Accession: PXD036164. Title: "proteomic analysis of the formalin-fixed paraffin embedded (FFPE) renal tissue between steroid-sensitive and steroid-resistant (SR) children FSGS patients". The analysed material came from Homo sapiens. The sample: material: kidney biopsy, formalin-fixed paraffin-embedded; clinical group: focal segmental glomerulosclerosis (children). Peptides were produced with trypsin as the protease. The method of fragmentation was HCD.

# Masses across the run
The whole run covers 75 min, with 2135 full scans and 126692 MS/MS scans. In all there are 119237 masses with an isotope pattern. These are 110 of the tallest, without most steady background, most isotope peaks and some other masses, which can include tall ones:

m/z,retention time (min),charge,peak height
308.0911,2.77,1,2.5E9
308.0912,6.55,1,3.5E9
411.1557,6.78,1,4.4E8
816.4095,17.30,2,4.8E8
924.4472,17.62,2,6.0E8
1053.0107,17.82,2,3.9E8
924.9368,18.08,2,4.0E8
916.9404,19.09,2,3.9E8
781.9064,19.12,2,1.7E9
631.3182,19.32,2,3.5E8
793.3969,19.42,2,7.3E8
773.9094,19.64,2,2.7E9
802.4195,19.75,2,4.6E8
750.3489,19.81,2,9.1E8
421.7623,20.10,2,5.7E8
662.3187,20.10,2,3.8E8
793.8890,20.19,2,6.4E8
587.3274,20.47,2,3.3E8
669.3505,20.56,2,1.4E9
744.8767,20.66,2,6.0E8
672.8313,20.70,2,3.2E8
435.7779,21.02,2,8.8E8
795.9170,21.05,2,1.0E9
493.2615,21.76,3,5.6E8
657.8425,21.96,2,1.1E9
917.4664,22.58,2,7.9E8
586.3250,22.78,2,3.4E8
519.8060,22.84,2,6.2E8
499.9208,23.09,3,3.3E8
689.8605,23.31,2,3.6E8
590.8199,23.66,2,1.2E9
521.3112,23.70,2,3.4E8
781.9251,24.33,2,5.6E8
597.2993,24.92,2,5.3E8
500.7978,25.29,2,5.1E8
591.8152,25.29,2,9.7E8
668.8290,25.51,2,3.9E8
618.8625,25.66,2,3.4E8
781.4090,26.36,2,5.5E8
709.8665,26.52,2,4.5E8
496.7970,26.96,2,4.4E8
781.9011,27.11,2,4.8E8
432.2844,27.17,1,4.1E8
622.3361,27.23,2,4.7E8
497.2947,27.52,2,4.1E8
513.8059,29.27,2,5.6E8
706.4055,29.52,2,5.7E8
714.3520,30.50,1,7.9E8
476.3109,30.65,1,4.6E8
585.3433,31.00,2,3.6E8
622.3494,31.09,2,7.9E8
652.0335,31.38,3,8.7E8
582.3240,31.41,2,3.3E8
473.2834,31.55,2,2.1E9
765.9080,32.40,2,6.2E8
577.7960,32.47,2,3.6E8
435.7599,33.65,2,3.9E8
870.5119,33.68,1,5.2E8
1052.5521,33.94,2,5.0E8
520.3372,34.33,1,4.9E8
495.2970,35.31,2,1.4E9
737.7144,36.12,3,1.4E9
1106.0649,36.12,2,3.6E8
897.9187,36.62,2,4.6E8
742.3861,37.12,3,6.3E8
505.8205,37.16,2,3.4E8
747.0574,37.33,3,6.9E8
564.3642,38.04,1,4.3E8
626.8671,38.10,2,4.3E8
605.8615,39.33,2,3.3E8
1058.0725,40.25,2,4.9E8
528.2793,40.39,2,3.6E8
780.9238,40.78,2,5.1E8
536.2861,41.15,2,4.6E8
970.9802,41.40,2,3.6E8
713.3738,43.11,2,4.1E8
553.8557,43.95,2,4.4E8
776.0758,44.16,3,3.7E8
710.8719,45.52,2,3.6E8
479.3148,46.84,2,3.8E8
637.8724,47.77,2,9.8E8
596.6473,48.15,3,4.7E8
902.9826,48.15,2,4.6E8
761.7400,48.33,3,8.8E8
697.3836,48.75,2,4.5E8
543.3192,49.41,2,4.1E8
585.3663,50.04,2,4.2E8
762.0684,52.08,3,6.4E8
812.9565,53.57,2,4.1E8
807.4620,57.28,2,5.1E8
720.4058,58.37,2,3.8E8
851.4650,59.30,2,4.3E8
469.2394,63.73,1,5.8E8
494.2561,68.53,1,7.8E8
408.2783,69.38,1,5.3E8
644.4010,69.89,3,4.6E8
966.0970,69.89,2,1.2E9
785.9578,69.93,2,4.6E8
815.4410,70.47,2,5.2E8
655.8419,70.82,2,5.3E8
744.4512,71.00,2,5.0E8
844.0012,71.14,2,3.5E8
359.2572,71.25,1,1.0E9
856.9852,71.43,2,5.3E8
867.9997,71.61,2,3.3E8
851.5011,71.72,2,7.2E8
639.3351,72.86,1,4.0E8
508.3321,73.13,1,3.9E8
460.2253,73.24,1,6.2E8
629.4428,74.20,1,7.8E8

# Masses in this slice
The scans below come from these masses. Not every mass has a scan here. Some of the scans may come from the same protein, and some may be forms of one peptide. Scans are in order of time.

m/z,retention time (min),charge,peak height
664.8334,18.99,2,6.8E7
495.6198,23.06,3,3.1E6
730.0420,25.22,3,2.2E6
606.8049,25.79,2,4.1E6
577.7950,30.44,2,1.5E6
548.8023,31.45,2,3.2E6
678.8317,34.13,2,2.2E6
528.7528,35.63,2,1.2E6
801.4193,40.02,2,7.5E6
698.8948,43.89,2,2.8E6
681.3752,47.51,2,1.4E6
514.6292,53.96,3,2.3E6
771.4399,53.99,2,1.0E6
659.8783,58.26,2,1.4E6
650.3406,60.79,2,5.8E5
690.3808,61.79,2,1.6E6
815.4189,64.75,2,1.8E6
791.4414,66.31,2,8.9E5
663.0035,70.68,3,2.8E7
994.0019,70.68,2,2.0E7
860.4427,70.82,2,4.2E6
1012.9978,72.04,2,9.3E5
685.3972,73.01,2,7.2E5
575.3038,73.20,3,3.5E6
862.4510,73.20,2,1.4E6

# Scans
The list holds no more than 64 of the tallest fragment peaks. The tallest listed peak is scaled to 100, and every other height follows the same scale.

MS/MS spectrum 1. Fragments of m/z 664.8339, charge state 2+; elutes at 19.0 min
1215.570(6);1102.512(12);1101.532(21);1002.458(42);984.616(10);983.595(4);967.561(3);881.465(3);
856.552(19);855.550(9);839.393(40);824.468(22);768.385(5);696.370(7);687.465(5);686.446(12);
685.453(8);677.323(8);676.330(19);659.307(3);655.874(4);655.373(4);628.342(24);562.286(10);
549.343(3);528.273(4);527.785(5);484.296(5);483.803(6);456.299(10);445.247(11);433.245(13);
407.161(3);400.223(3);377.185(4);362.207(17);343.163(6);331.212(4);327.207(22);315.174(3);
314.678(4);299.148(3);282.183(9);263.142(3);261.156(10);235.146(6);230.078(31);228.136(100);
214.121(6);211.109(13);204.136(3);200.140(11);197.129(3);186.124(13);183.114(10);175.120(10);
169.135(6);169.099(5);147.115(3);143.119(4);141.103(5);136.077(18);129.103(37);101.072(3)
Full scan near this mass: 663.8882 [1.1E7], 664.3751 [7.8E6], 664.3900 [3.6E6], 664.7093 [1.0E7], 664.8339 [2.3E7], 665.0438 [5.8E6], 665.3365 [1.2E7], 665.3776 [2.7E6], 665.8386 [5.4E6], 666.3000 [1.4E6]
Marked peaks:
ion	m/z
y1 +K	147.12
y2 +G	204.14
y3 +G	261.16
y4 +T	362.21
y5 +A	433.25
y6 +E	562.29
y7 +N	676.33
y8 +Y	839.39
y9 +Y	1002.46
y10 +V	1101.53
y11 +N	1215.57
b2 +IN	228.14
b3 +V	327.21
y1-18	129.10
y2-18	186.12
y7-17	659.31
b2-17	211.11
a2	200.14
int. NV	214.12
int. VY-28	235.15
int. VY	263.14
int. NVY	377.19
int. YNE	407.16
imm(Y)	136.08
Proposed peptide: INVYYNEATGGK
How sure: high

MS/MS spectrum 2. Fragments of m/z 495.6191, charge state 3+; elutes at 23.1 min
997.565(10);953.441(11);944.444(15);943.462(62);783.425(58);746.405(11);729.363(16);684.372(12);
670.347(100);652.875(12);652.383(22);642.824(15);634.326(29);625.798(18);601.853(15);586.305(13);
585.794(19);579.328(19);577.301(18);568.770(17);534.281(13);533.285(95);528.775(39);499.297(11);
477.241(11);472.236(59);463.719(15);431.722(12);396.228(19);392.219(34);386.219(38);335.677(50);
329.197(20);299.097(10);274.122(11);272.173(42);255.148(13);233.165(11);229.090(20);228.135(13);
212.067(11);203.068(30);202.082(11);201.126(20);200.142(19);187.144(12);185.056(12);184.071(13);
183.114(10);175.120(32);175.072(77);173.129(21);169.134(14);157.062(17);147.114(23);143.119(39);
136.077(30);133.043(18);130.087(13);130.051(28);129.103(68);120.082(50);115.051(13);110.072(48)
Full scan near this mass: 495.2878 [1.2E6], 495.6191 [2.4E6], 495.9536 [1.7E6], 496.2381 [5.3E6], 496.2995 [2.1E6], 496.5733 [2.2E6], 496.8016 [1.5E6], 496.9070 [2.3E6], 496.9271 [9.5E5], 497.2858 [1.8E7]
Marked peaks: nothing assigned
Proposed peptide: unknown

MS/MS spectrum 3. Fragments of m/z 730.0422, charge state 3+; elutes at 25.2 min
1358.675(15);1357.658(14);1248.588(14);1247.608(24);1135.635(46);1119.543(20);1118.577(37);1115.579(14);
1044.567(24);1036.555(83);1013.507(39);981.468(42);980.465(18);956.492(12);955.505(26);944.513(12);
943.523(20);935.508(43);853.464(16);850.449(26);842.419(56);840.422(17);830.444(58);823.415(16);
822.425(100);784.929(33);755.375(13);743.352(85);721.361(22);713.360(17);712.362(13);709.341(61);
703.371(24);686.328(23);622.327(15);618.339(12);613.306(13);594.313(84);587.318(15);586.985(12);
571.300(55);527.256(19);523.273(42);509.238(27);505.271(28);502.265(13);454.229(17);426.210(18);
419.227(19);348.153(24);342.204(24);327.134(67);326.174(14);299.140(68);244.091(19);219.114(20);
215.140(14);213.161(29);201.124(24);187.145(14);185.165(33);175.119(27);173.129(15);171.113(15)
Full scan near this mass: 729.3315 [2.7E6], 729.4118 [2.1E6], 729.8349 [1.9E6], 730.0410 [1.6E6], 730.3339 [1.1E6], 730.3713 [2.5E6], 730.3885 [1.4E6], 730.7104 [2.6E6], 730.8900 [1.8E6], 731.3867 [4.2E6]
Marked peaks: nothing assigned
Proposed peptide: no peptide assigned

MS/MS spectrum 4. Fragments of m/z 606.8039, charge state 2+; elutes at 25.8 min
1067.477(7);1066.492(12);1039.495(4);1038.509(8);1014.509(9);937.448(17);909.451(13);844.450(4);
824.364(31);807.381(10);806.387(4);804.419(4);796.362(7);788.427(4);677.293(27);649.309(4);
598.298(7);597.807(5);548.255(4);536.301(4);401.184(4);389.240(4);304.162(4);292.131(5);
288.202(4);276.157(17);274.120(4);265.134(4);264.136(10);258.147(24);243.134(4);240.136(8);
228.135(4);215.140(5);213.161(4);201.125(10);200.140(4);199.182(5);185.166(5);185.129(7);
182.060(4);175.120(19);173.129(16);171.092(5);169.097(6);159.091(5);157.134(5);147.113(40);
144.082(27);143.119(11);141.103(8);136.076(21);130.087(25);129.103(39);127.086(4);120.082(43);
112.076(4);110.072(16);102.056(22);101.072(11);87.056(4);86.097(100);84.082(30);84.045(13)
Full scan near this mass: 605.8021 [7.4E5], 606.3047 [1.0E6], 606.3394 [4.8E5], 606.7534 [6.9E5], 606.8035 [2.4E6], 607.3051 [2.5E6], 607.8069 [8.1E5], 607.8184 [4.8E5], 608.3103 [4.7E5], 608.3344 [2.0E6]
Marked peaks:
ion	m/z
y1 +K	147.11
y2 +E	276.16
y3 +L	389.24
b3 +RDE	401.18
b4 +F	548.26
b5 +E	677.29
b6 +F	824.36
b7 +L	937.45
b8 +E	1066.49
y1-18	129.10
y1-17	130.09
y2-18	258.15
a6	796.36
a7	909.45
int. LE-28	215.14
int. LE	243.13
imm(E-18)	84.05
imm(K-17)	84.08
imm(L/I)	86.10
imm(E)	102.06
imm(F)	120.08
Proposed peptide: RDEFEFLEK
How sure: high

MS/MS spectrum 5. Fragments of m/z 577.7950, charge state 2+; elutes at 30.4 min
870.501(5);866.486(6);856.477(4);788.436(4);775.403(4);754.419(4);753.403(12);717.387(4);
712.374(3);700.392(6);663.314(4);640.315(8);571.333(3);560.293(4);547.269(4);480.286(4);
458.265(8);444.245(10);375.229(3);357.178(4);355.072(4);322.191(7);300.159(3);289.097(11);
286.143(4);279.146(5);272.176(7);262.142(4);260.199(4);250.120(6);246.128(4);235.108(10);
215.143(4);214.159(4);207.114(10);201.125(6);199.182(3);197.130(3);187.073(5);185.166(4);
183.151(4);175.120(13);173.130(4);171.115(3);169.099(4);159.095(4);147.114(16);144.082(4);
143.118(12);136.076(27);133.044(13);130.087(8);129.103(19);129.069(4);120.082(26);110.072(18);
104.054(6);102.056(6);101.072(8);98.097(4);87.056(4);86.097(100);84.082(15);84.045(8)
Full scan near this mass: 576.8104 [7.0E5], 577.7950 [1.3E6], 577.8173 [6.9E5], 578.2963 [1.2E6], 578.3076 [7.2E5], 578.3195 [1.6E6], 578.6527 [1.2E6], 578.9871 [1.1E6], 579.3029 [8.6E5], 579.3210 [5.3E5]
Marked peaks:
ion	m/z
y1 +K	147.11
y2 +L	260.20
y4 +GY	480.29
y5 +C(+57.02)	640.32
y6 +L	753.40
y7 +I	866.49
b2 +AG	129.07
b3 +C(+57.02)	289.10
y1-18	129.10
y1-17	130.09
a2	101.07
imm(K-17)	84.08
imm(L/I)	86.10
imm(C(cam))	133.04
imm(Y)	136.08
Proposed peptide: AGC(+57.02)ILC(+57.02)GYLK
How sure: high

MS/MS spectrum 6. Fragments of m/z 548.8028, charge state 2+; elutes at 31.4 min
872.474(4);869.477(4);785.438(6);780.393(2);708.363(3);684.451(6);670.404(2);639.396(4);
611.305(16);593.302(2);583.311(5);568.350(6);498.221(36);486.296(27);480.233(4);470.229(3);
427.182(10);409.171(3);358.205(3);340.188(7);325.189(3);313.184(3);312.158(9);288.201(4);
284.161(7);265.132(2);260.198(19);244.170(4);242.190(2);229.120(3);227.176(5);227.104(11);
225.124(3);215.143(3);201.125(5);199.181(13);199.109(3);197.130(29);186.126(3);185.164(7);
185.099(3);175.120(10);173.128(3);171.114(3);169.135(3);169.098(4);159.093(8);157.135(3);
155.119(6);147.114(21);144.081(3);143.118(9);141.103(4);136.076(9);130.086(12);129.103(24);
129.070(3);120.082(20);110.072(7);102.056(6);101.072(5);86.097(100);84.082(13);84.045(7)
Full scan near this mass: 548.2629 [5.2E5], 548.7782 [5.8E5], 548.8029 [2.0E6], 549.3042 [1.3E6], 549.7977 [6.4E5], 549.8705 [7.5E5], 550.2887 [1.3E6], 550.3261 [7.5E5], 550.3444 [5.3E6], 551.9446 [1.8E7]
Marked peaks: nothing assigned
Proposed peptide: unassigned

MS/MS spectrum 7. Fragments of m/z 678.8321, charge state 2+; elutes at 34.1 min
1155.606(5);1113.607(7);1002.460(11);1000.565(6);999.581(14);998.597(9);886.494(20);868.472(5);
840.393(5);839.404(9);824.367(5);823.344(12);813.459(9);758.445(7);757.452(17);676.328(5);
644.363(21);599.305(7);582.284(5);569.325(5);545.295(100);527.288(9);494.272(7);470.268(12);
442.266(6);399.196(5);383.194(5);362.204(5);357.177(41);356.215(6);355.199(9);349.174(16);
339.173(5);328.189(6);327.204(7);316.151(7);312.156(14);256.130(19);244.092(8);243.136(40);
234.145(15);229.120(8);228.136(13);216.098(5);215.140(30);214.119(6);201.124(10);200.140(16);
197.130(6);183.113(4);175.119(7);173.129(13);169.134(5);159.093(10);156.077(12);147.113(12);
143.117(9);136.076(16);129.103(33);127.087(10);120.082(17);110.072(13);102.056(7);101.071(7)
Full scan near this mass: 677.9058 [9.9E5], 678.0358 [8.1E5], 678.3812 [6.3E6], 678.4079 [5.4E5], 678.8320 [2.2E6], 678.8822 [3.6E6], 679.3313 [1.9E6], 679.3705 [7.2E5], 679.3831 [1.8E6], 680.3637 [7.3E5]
Marked peaks:
ion	m/z
y1 +K	147.11
y4 +TGG	362.20
y7 +NEA	676.33
y9 +YY	1002.46
b2 +(+27.99)-IN	256.13
b3 +V	355.20
y1-18	129.10
a2	228.14
a3	327.20
imm(E)	102.06
imm(Y)	136.08
Proposed peptide: (+27.99)-INVYYNEATGGK
How sure: very low

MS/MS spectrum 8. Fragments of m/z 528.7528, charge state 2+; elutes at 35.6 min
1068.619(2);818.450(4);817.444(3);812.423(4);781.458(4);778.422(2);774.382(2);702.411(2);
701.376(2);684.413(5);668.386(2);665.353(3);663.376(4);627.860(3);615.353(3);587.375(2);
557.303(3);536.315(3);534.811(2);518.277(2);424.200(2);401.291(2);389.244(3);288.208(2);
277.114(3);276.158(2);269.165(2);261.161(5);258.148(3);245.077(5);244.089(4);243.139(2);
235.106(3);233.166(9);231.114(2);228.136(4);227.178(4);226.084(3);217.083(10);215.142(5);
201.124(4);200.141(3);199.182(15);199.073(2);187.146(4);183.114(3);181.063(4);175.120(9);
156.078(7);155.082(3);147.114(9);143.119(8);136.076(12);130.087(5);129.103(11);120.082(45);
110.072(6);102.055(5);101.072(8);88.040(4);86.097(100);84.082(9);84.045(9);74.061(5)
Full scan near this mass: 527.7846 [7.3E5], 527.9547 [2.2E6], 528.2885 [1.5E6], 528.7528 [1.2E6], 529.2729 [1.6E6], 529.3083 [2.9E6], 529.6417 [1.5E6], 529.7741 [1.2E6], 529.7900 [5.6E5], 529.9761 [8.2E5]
Against scan 4, the neutral mass is about 156.10 Da lighter. Shared peaks include that scan's y1, y2 and y3. Moved by the same mass: scan 4's b3 to 245.08 (b2 here).
Marked peaks:
ion	m/z
y1 +K	147.11
y2 +E	276.16
y3 +L	389.24
y4 +F	536.32
y5 +E	665.35
y6 +F	812.42
b2 +DE	245.08
y1-18	129.10
y1-17	130.09
y2-18	258.15
a1	88.04
a2	217.08
int. FL-28	233.17
int. FL	261.16
imm(E-18)	84.05
imm(K-17)	84.08
imm(L/I)	86.10
imm(E)	102.06
imm(F)	120.08
Proposed peptide: DEFEFLEK
How sure: high

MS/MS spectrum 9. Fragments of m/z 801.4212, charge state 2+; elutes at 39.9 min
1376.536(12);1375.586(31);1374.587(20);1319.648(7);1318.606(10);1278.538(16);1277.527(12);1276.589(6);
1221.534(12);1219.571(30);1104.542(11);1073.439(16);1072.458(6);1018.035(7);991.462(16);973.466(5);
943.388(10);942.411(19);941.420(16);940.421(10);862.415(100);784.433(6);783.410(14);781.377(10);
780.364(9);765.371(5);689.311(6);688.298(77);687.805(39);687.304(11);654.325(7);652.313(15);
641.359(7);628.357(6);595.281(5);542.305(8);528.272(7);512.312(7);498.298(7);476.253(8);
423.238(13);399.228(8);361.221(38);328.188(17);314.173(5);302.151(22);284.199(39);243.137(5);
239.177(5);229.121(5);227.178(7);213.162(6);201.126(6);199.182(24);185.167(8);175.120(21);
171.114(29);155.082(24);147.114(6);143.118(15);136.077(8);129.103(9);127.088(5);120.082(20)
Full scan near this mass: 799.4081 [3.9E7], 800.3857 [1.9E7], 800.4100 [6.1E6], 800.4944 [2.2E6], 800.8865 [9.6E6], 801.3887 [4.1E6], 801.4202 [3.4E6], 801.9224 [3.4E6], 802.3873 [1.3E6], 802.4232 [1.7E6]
Marked peaks:
ion	m/z
y1 +R	175.12
y3 +SV	361.22
y4 +D	476.25
y8	862.42
y9 +E	991.46
y10 +L	1104.54
y11 +D	1219.57
b2 +AV	171.11
b3 +L	284.20
b5 +VD	498.30
a2	143.12
int. LVD	328.19
Proposed peptide: AVLVDLEPGTMDSVR
How sure: high

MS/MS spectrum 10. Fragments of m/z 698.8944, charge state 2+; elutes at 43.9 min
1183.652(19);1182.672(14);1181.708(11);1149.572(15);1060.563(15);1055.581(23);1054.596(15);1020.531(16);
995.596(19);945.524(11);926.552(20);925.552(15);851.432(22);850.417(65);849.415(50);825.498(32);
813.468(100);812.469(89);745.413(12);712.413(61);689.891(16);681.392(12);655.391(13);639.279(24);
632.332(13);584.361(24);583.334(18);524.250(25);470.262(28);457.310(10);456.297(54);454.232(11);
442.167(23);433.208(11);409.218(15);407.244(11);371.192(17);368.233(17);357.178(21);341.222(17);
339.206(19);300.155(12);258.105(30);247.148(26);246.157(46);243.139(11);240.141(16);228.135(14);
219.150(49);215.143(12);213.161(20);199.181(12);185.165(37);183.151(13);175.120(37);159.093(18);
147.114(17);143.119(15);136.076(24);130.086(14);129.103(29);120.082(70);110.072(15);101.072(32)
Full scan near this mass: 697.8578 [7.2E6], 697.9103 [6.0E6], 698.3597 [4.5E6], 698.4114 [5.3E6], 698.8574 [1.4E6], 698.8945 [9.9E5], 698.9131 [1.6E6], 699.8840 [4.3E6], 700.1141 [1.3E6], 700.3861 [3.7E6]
Marked peaks:
ion	m/z
y1 +R	175.12
y2 +A	246.16
y6	655.39
y7 +G	712.41
y8 +L	825.50
y10 +GL	995.60
a1	101.07
parent-18^2	689.89
int. PIQ	339.21
imm(W)	159.09
Proposed peptide: QSWGLLGAPIQAR
How sure: high
Another precursor seems to contribute: IVQELPQLLDAR [z=2] - b2 213.16, b3 341.22, b4 470.26, y7 812.47, y8 925.55, y9 1054.60

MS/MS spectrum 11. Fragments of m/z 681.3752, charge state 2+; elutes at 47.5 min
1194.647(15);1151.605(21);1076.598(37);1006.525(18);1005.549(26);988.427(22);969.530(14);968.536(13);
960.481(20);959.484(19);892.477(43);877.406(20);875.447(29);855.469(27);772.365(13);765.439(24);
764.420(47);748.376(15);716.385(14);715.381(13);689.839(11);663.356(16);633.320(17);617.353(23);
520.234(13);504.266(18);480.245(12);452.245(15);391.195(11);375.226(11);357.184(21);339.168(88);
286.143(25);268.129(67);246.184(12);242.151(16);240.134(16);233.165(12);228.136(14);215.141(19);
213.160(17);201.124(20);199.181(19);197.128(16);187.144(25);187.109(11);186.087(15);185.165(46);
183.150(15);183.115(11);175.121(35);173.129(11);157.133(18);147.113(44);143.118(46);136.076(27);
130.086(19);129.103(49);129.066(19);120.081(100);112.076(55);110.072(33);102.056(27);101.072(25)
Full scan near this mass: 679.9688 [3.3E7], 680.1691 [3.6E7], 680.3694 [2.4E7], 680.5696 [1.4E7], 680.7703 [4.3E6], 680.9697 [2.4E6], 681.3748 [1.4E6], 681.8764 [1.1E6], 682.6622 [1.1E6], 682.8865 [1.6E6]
Marked peaks:
ion	m/z
y1 +K	147.11
y2 +V	246.18
y3 +E	375.23
y4 +E	504.27
y5 +L	617.35
y6 +F	764.42
y7 +Q	892.48
y8 +L	1005.55
y9 +A	1076.60
b2 +EK(+27.99)	286.14
b3 +A	357.18
y1-18	129.10
y1-17	130.09
y7-17	875.45
b2-18	268.13
b3-18	339.17
b4-18	452.25
a1	102.06
int. K(+27.99)A	228.14
int. LQ	242.15
imm(Q)	101.07
imm(F)	120.08
Proposed peptide: EK(+27.99)ALQFLEEVK
How sure: fairly high

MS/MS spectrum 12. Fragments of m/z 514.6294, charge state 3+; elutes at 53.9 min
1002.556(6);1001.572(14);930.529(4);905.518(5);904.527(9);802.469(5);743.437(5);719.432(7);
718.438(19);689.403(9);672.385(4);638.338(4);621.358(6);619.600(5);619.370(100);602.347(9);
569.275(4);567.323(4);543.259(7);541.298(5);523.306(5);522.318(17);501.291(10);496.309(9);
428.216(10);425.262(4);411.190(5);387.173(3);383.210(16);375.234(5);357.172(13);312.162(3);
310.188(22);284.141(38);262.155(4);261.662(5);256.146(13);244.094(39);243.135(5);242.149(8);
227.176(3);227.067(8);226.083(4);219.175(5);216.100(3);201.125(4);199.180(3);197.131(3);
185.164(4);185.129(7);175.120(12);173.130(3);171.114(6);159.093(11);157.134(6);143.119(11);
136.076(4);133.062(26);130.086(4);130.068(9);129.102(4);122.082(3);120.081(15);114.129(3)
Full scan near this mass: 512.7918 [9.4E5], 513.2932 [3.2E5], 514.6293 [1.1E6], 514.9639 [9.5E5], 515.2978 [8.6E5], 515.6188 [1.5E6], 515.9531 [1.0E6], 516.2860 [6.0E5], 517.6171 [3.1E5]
Marked peaks:
ion	m/z
y1 +R	175.12
y3 +HL	425.26
y4 +P	522.32
y4^2	261.66
y5 +P	619.37
y5^2	310.19
y6 +V	718.44
y7 +W	904.53
y8 +P	1001.57
y8^2	501.29
b2 +DQ	244.09
b4 +LA	428.22
b5 +L	541.30
y5-17	602.35
b2-18	226.08
b2-17	227.07
b4-17	411.19
b9-18	1002.56
a2	216.10
int. LA-28	157.13
int. LA	185.13
int. VP	197.13
int. QL	242.15
int. PW-28	256.15
int. PW	284.14
int. PWV	383.21
imm(W)	159.09
Proposed peptide: DQLALPWVPPHLR
How sure: high

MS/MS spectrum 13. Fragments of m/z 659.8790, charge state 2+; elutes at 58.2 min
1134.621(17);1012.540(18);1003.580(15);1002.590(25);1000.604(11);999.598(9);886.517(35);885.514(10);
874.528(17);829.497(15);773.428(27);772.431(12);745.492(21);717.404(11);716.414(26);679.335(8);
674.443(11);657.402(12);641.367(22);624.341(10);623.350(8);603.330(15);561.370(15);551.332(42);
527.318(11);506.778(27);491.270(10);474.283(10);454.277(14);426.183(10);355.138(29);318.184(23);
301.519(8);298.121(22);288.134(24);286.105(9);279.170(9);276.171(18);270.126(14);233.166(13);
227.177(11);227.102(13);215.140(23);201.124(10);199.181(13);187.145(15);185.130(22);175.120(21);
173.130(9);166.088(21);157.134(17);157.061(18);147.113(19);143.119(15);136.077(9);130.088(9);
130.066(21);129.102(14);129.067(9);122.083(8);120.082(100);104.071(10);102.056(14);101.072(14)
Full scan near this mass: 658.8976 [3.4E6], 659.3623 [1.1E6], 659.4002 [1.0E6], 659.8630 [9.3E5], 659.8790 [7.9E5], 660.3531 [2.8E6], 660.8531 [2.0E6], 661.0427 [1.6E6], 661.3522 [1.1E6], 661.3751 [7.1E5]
Marked peaks:
ion	m/z
y1 +R	175.12
b3 +GIF	318.18
b4 +R	474.28
b5 +E	603.33
b6 +I	716.41
a2	143.12
imm(E)	102.06
imm(F)	120.08
Proposed peptide: GIFREIWKNR
How sure: high

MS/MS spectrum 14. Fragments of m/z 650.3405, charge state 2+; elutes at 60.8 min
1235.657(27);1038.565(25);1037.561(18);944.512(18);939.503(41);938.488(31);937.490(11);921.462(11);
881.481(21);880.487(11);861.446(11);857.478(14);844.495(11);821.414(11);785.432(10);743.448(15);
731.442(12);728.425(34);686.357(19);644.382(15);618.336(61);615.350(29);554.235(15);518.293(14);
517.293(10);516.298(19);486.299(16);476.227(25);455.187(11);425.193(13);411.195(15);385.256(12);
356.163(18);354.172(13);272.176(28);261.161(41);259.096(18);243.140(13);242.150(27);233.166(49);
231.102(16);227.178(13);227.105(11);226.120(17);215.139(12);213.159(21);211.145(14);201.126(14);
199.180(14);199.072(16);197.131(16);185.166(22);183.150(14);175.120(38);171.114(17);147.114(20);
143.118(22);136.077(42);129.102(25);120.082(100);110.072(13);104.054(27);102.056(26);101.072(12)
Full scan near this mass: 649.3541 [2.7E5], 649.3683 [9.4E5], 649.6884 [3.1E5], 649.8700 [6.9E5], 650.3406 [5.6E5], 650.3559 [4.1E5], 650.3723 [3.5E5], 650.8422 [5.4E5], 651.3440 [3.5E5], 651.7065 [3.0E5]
Marked peaks:
ion	m/z
y1 +R	175.12
y2 +P	272.18
y3 +L	385.26
y4 +T	486.30
y5 +E	615.35
y6 +L	728.43
y7 +E	857.48
y8 +S	944.51
b3 +(-17.03)-QLM	356.16
b4-18	425.19
b5-18	554.24
a2	197.13
imm(Q)	101.07
imm(E)	102.06
imm(M)	104.05
Proposed peptide: (-17.03)-QLMSELETLPR
How sure: high

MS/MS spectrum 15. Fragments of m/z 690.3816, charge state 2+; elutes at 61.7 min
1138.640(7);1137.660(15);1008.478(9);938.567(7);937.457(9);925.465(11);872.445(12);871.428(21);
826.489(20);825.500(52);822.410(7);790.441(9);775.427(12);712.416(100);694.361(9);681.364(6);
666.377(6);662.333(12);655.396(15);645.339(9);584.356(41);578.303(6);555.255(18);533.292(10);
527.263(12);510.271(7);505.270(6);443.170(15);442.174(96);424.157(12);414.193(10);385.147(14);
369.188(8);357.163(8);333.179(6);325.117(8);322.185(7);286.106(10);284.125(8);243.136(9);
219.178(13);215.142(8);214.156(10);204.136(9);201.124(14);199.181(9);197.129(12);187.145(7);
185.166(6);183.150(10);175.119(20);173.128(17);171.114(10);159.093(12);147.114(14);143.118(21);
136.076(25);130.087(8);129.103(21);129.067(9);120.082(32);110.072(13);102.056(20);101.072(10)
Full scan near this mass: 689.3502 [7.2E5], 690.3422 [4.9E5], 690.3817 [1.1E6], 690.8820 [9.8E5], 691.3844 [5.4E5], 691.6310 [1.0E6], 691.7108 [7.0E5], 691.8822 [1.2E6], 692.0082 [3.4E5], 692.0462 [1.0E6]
Relative to scan 10, the neutral mass is about 17.03 Da lighter. Recurring here: that scan's y1, y6, y7 and y8.
Marked peaks:
ion	m/z
y1 +R	175.12
y5	584.36
y6 +A	655.40
y7 +G	712.42
y8 +L	825.50
y9 +L	938.57
b3 +(-17.03)-QSW	385.15
b4 +G	442.17
b5 +L	555.26
b4-18	424.16
a5	527.26
parent-18^2	681.36
imm(Q)	101.07
imm(W)	159.09
Proposed peptide: (-17.03)-QSWGLLGAPIQAR
How sure: high

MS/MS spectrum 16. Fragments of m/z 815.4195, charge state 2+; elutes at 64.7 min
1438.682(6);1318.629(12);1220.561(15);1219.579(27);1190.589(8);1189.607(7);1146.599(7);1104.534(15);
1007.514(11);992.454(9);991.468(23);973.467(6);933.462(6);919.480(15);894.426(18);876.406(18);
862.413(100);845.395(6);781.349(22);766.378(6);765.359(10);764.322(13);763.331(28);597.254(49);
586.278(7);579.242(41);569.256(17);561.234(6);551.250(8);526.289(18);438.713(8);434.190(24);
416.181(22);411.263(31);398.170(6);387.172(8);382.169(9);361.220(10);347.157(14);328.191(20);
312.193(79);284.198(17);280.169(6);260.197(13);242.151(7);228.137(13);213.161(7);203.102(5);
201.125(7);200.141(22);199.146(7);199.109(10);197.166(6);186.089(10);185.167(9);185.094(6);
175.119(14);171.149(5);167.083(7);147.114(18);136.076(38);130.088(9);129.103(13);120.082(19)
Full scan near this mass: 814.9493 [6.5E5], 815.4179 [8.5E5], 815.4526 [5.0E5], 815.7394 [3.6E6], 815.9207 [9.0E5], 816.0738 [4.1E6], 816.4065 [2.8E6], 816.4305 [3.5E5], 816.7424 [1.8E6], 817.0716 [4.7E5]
Compared with scan 9, the neutral mass is about 28.00 Da heavier. Recurring here: scan 9's y1, y3, y8, y9, y10 and y11. Shifted by that mass: that scan's b2 to 199.11, b3 to 312.19, b5 to 526.29.
Marked peaks:
ion	m/z
y1 +R	175.12
y3 +SV	361.22
y7	765.36
y8 +P	862.41
y9 +E	991.47
y10 +L	1104.53
y11 +D	1219.58
y12 +V	1318.63
b2 +(+27.99)-AV	199.11
b3 +L	312.19
b4 +V	411.26
b5 +D	526.29
y8-17	845.40
a3	284.20
int. LVD	328.19
int. PGTM	387.17
Proposed peptide: (+27.99)-AVLVDLEPGTMDSVR
How sure: fairly high

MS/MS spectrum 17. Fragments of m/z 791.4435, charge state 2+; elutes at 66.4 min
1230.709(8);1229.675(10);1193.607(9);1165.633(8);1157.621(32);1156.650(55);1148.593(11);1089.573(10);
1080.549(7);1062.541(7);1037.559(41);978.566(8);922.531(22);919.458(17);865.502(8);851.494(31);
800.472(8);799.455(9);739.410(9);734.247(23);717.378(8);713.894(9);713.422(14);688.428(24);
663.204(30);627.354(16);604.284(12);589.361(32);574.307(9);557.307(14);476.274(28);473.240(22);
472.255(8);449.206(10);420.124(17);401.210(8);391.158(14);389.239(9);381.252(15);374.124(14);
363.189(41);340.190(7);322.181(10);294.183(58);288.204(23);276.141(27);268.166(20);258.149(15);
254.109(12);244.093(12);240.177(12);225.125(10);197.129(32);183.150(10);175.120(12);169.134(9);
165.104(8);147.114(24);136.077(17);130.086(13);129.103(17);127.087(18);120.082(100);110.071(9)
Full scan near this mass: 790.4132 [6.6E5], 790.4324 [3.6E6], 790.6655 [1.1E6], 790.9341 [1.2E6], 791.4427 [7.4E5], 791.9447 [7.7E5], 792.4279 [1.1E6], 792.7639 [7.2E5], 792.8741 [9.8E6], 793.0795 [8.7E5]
Marked peaks:
ion	m/z
y1 +K	147.11
y3 +LE	389.24
y7	865.50
y11	1229.68
y13^2 +PV	713.42
b3 +(+27.99)-GAP	254.11
b7	604.28
b8 +I	717.38
b11 +LSY	1080.55
y1-18	129.10
y1-17	130.09
y2-18	258.15
b6-18	449.21
b11-18	1062.54
imm(H)	110.07
imm(Y)	136.08
Proposed peptide: (+27.99)-GAPVGGHILSYLLEK
How sure: medium

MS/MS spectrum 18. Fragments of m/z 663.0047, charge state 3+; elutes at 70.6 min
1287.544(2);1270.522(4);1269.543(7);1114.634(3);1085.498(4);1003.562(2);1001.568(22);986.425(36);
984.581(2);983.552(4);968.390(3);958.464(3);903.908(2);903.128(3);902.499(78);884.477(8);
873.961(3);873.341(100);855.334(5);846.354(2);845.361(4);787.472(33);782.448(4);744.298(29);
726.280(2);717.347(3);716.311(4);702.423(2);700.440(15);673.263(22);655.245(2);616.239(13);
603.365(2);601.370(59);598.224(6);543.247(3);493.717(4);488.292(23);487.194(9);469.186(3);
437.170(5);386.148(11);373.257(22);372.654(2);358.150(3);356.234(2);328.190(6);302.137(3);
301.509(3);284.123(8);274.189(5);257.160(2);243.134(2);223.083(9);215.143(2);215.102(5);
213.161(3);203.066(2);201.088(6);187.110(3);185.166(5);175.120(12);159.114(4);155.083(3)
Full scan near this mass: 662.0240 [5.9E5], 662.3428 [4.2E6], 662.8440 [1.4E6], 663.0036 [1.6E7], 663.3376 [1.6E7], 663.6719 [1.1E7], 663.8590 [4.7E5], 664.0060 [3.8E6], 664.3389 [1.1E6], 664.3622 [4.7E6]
Marked peaks:
ion	m/z
y1 +R	175.12
y2 +V	274.19
y3 +V	373.26
y5 +LD	601.37
y6 +V	700.44
y7 +S	787.47
y8 +D	902.50
y9 +V	1001.57
b2 +(+27.99)-GH	223.08
b3 +Y	386.15
b4 +T	487.19
b5 +E	616.24
b6 +G	673.26
b7 +A	744.30
b7^2	372.65
b8 +E	873.34
b8^2	437.17
b9 +L	986.43
b9^2	493.72
b10 +V	1085.50
b10^2	543.25
b12 +DS	1287.54
y2-17	257.16
y3-17	356.23
y9-18	983.55
y16-18^2	873.96
b4-18	469.19
b5-18	598.22
b6-18	655.25
b8-18	855.33
b12-18	1269.54
a3	358.15
int. SV-28	159.11
int. LV-28	185.17
int. SV	187.11
int. AE	201.09
int. DS	203.07
int. LV	213.16
int. VD	215.10
int. EL	243.13
int. VDS-18	284.12
int. VDS	302.14
int. LVD	328.19
Proposed peptide: (+27.99)-GHYTEGAELVDSVLDVVR
How sure: fairly high

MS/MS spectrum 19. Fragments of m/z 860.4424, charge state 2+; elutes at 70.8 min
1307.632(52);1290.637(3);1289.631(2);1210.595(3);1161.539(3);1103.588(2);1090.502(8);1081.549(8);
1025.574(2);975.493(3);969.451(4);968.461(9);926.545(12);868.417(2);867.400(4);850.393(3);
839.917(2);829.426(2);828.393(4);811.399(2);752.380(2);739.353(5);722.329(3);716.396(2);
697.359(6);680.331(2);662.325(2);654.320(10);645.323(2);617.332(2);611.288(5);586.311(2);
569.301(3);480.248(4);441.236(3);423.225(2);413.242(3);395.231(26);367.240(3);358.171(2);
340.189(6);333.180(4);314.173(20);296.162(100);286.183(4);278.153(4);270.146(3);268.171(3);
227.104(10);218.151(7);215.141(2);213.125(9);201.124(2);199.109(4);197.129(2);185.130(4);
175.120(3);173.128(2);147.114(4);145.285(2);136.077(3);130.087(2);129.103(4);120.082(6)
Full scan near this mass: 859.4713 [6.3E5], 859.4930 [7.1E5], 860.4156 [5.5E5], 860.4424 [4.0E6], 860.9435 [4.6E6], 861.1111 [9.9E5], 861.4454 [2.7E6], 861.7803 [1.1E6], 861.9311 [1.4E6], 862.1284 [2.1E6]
Marked peaks:
ion	m/z
y1 +K	147.11
y2 +A	218.15
y3 +D	333.18
y4 +F	480.25
y5 +M	611.29
y6 +Q	739.35
y7 +Q	867.40
y8 +T	968.46
y9 +L	1081.55
y10 +E	1210.60
y11 +P	1307.63
y11^2	654.32
b2 +(+27.99)-AL	213.13
b3 +T	314.17
b4 +V	413.24
y1-18	129.10
y1-17	130.09
y2-17	201.12
y6-17	722.33
y7-17	850.39
y11-18	1289.63
y11-17	1290.64
y11-18^2	645.32
b3-18	296.16
b4-18	395.23
a2	185.13
a3	286.18
int. VP	197.13
int. PE-28	199.11
int. LT	215.14
int. PE	227.10
int. PEL	340.19
int. PELT	441.24
int. PELTQ	569.30
int. PELTQQ	697.36
imm(F)	120.08
Proposed peptide: (+27.99)-ALTVPELTQQMFDAK
How sure: fairly high

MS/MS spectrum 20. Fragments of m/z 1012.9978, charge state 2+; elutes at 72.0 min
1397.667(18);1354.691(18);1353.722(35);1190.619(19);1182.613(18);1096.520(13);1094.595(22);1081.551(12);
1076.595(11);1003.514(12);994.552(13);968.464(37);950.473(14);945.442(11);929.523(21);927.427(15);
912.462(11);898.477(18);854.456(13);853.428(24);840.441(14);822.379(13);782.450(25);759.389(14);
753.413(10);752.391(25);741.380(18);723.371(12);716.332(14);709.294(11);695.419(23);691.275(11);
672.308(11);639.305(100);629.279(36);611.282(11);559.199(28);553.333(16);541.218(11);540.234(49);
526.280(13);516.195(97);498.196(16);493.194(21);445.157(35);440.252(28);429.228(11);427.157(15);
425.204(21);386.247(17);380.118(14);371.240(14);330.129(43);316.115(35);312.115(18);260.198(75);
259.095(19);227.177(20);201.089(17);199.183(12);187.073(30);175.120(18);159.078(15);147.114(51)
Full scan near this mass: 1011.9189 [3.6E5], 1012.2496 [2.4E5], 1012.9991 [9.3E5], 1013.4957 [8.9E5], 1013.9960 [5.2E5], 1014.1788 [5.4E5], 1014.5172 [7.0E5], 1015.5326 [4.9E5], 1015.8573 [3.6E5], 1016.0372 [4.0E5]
Marked peaks:
ion	m/z
y1 +R	175.12
y3 +PV	371.24
y6 +PLN	695.42
y7 +S	782.45
y8 +F	929.52
y9 +F	1076.60
y10 +N	1190.62
y11 +Y	1353.72
b2 +(+27.99)-AT	201.09
b3 +E	330.13
b5 +ND	559.20
b3-18	312.12
Proposed peptide: (+27.99)-ATENDIYNFFSPLNPVR
How sure: fairly high

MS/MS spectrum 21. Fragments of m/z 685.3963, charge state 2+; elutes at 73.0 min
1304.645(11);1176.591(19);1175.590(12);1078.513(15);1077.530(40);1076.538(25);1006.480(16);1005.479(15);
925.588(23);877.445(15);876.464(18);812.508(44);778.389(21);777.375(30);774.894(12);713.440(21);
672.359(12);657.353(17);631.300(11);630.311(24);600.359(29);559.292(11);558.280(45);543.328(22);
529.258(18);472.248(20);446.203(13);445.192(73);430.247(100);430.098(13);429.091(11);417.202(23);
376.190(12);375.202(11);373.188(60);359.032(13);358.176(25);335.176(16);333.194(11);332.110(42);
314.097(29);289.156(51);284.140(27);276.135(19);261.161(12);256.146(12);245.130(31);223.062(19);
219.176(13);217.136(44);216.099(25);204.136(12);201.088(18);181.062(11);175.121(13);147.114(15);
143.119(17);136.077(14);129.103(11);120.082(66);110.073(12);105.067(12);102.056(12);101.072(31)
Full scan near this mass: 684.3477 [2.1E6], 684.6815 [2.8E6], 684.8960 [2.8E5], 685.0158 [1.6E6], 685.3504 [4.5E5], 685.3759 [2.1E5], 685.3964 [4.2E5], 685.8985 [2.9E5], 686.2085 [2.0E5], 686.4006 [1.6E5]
Marked peaks:
ion	m/z
y1 +K	147.11
y2 +W	333.19
y3 +P	430.25
y4 +L	543.33
y5 +G	600.36
y6 +L	713.44
y7 +V	812.51
y8 +I	925.59
b3 +(+27.99)-TSD	332.11
b4 +L	445.19
b5 +I	558.28
b6 +V	657.35
y1-18	129.10
b3-18	314.10
a1	102.06
a4	417.20
Proposed peptide: (+27.99)-TSDLIVLGLPWK
How sure: fairly high

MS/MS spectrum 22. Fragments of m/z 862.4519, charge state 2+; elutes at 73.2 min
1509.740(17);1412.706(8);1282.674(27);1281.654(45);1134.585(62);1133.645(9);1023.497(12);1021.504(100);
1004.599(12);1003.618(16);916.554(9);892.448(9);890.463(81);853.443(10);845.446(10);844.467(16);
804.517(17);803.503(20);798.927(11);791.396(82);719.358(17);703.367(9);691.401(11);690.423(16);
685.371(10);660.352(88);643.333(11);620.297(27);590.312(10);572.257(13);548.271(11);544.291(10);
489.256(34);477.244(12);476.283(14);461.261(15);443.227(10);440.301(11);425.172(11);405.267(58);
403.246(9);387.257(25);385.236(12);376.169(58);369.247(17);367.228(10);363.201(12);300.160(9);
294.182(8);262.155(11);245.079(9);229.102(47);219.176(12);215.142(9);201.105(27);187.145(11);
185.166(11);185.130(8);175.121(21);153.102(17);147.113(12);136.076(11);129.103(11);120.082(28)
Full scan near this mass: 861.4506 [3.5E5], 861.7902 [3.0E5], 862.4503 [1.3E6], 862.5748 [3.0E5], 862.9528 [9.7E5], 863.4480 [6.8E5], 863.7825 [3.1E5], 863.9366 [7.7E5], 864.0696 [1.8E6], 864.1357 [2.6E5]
Marked peaks:
ion	m/z
y1 +R	175.12
y2 +S	262.16
y6	660.35
y7 +M	791.40
y8 +V	890.46
y9 +M	1021.50
y10 +L	1134.59
y11 +F	1281.65
y12 +M	1412.71
y13 +P	1509.74
b2 +LT	215.14
b4 +PM	443.23
y4-17	489.26
y6-17	643.33
b3-18	294.18
b6-18	685.37
a2	187.15
parent-18^2	853.44
int. PM-28	201.11
int. PM	229.10
int. PMF	376.17
int. PMFLM	620.30
imm(F)	120.08
Proposed peptide: LTPMFLMVMPGMISR
How sure: high

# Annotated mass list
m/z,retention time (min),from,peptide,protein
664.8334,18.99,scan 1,INVYYNEATGGK,TUBB4B
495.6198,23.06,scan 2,unknown,-
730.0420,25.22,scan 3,unknown,-
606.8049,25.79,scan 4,RDEFEFLEK,TRIM25
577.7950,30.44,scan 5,AGC(+57.02)ILC(+57.02)GYLK,SLC5A2
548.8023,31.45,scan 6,unknown,-
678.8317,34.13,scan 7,(+27.99)-INVYYNEATGGK (only a guess),"TUBB4B, if the peptide is right"
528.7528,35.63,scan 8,DEFEFLEK,TRIM25
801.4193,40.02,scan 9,AVLVDLEPGTMDSVR,TUBB4B (or a close relative)
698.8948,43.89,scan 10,QSWGLLGAPIQAR,CCDC22
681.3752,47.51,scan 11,EK(+27.99)ALQFLEEVK,CCT6A
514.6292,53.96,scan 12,DQLALPWVPPHLR,CCDC22
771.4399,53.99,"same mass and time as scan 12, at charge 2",DQLALPWVPPHLR,CCDC22
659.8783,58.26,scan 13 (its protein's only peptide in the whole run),GIFREIWKNR,PLEKHO1 (rests on one peptide)
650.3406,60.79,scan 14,(-17.03)-QLMSELETLPR,CCDC22
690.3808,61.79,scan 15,(-17.03)-QSWGLLGAPIQAR,CCDC22
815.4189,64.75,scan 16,(+27.99)-AVLVDLEPGTMDSVR,TUBB4B (or a close relative)
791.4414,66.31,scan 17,(+27.99)-GAPVGGHILSYLLEK (uncertain),"MYO1C, if the peptide is right"
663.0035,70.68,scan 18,(+27.99)-GHYTEGAELVDSVLDVVR,TUBB4B (or a close relative)
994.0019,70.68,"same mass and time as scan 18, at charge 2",(+27.99)-GHYTEGAELVDSVLDVVR,TUBB4B (or a close relative)
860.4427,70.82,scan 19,(+27.99)-ALTVPELTQQMFDAK,TUBB4B (or a close relative)
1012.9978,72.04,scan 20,(+27.99)-ATENDIYNFFSPLNPVR,HNRNPH1 (or a close relative)
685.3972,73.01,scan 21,(+27.99)-TSDLIVLGLPWK,TARDBP
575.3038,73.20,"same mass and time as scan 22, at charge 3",LTPMFLMVMPGMISR,SLC5A2
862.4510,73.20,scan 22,LTPMFLMVMPGMISR,SLC5A2

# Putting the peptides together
- Scans 1, 9, 16, 18 and 19: 4 peptides of Tubulin beta-4B chain (TUBB4B, P68371). These scans cover residues 47-58, 63-77, 104-121 and 283-297 of its 445 residues. 3 of the peptides could also come from a close relative. Scan 7 may belong here too.
- Scans 4 and 8: 2 peptides of E3 ubiquitin/ISG15 ligase TRIM25 (TRIM25, Q14258). These scans cover residues 302-310 of its 630 residues.
- Scans 5 and 22: 2 peptides of Sodium/glucose cotransporter 2 (SLC5A2, P31639). These scans cover residues 312-336 of its 672 residues.
- Scans 10, 12, 14 and 15: 3 peptides of Coiled-coil domain-containing protein 22 (CCDC22, O60826). These scans cover residues 136-148, 258-270 and 476-486 of its 627 residues.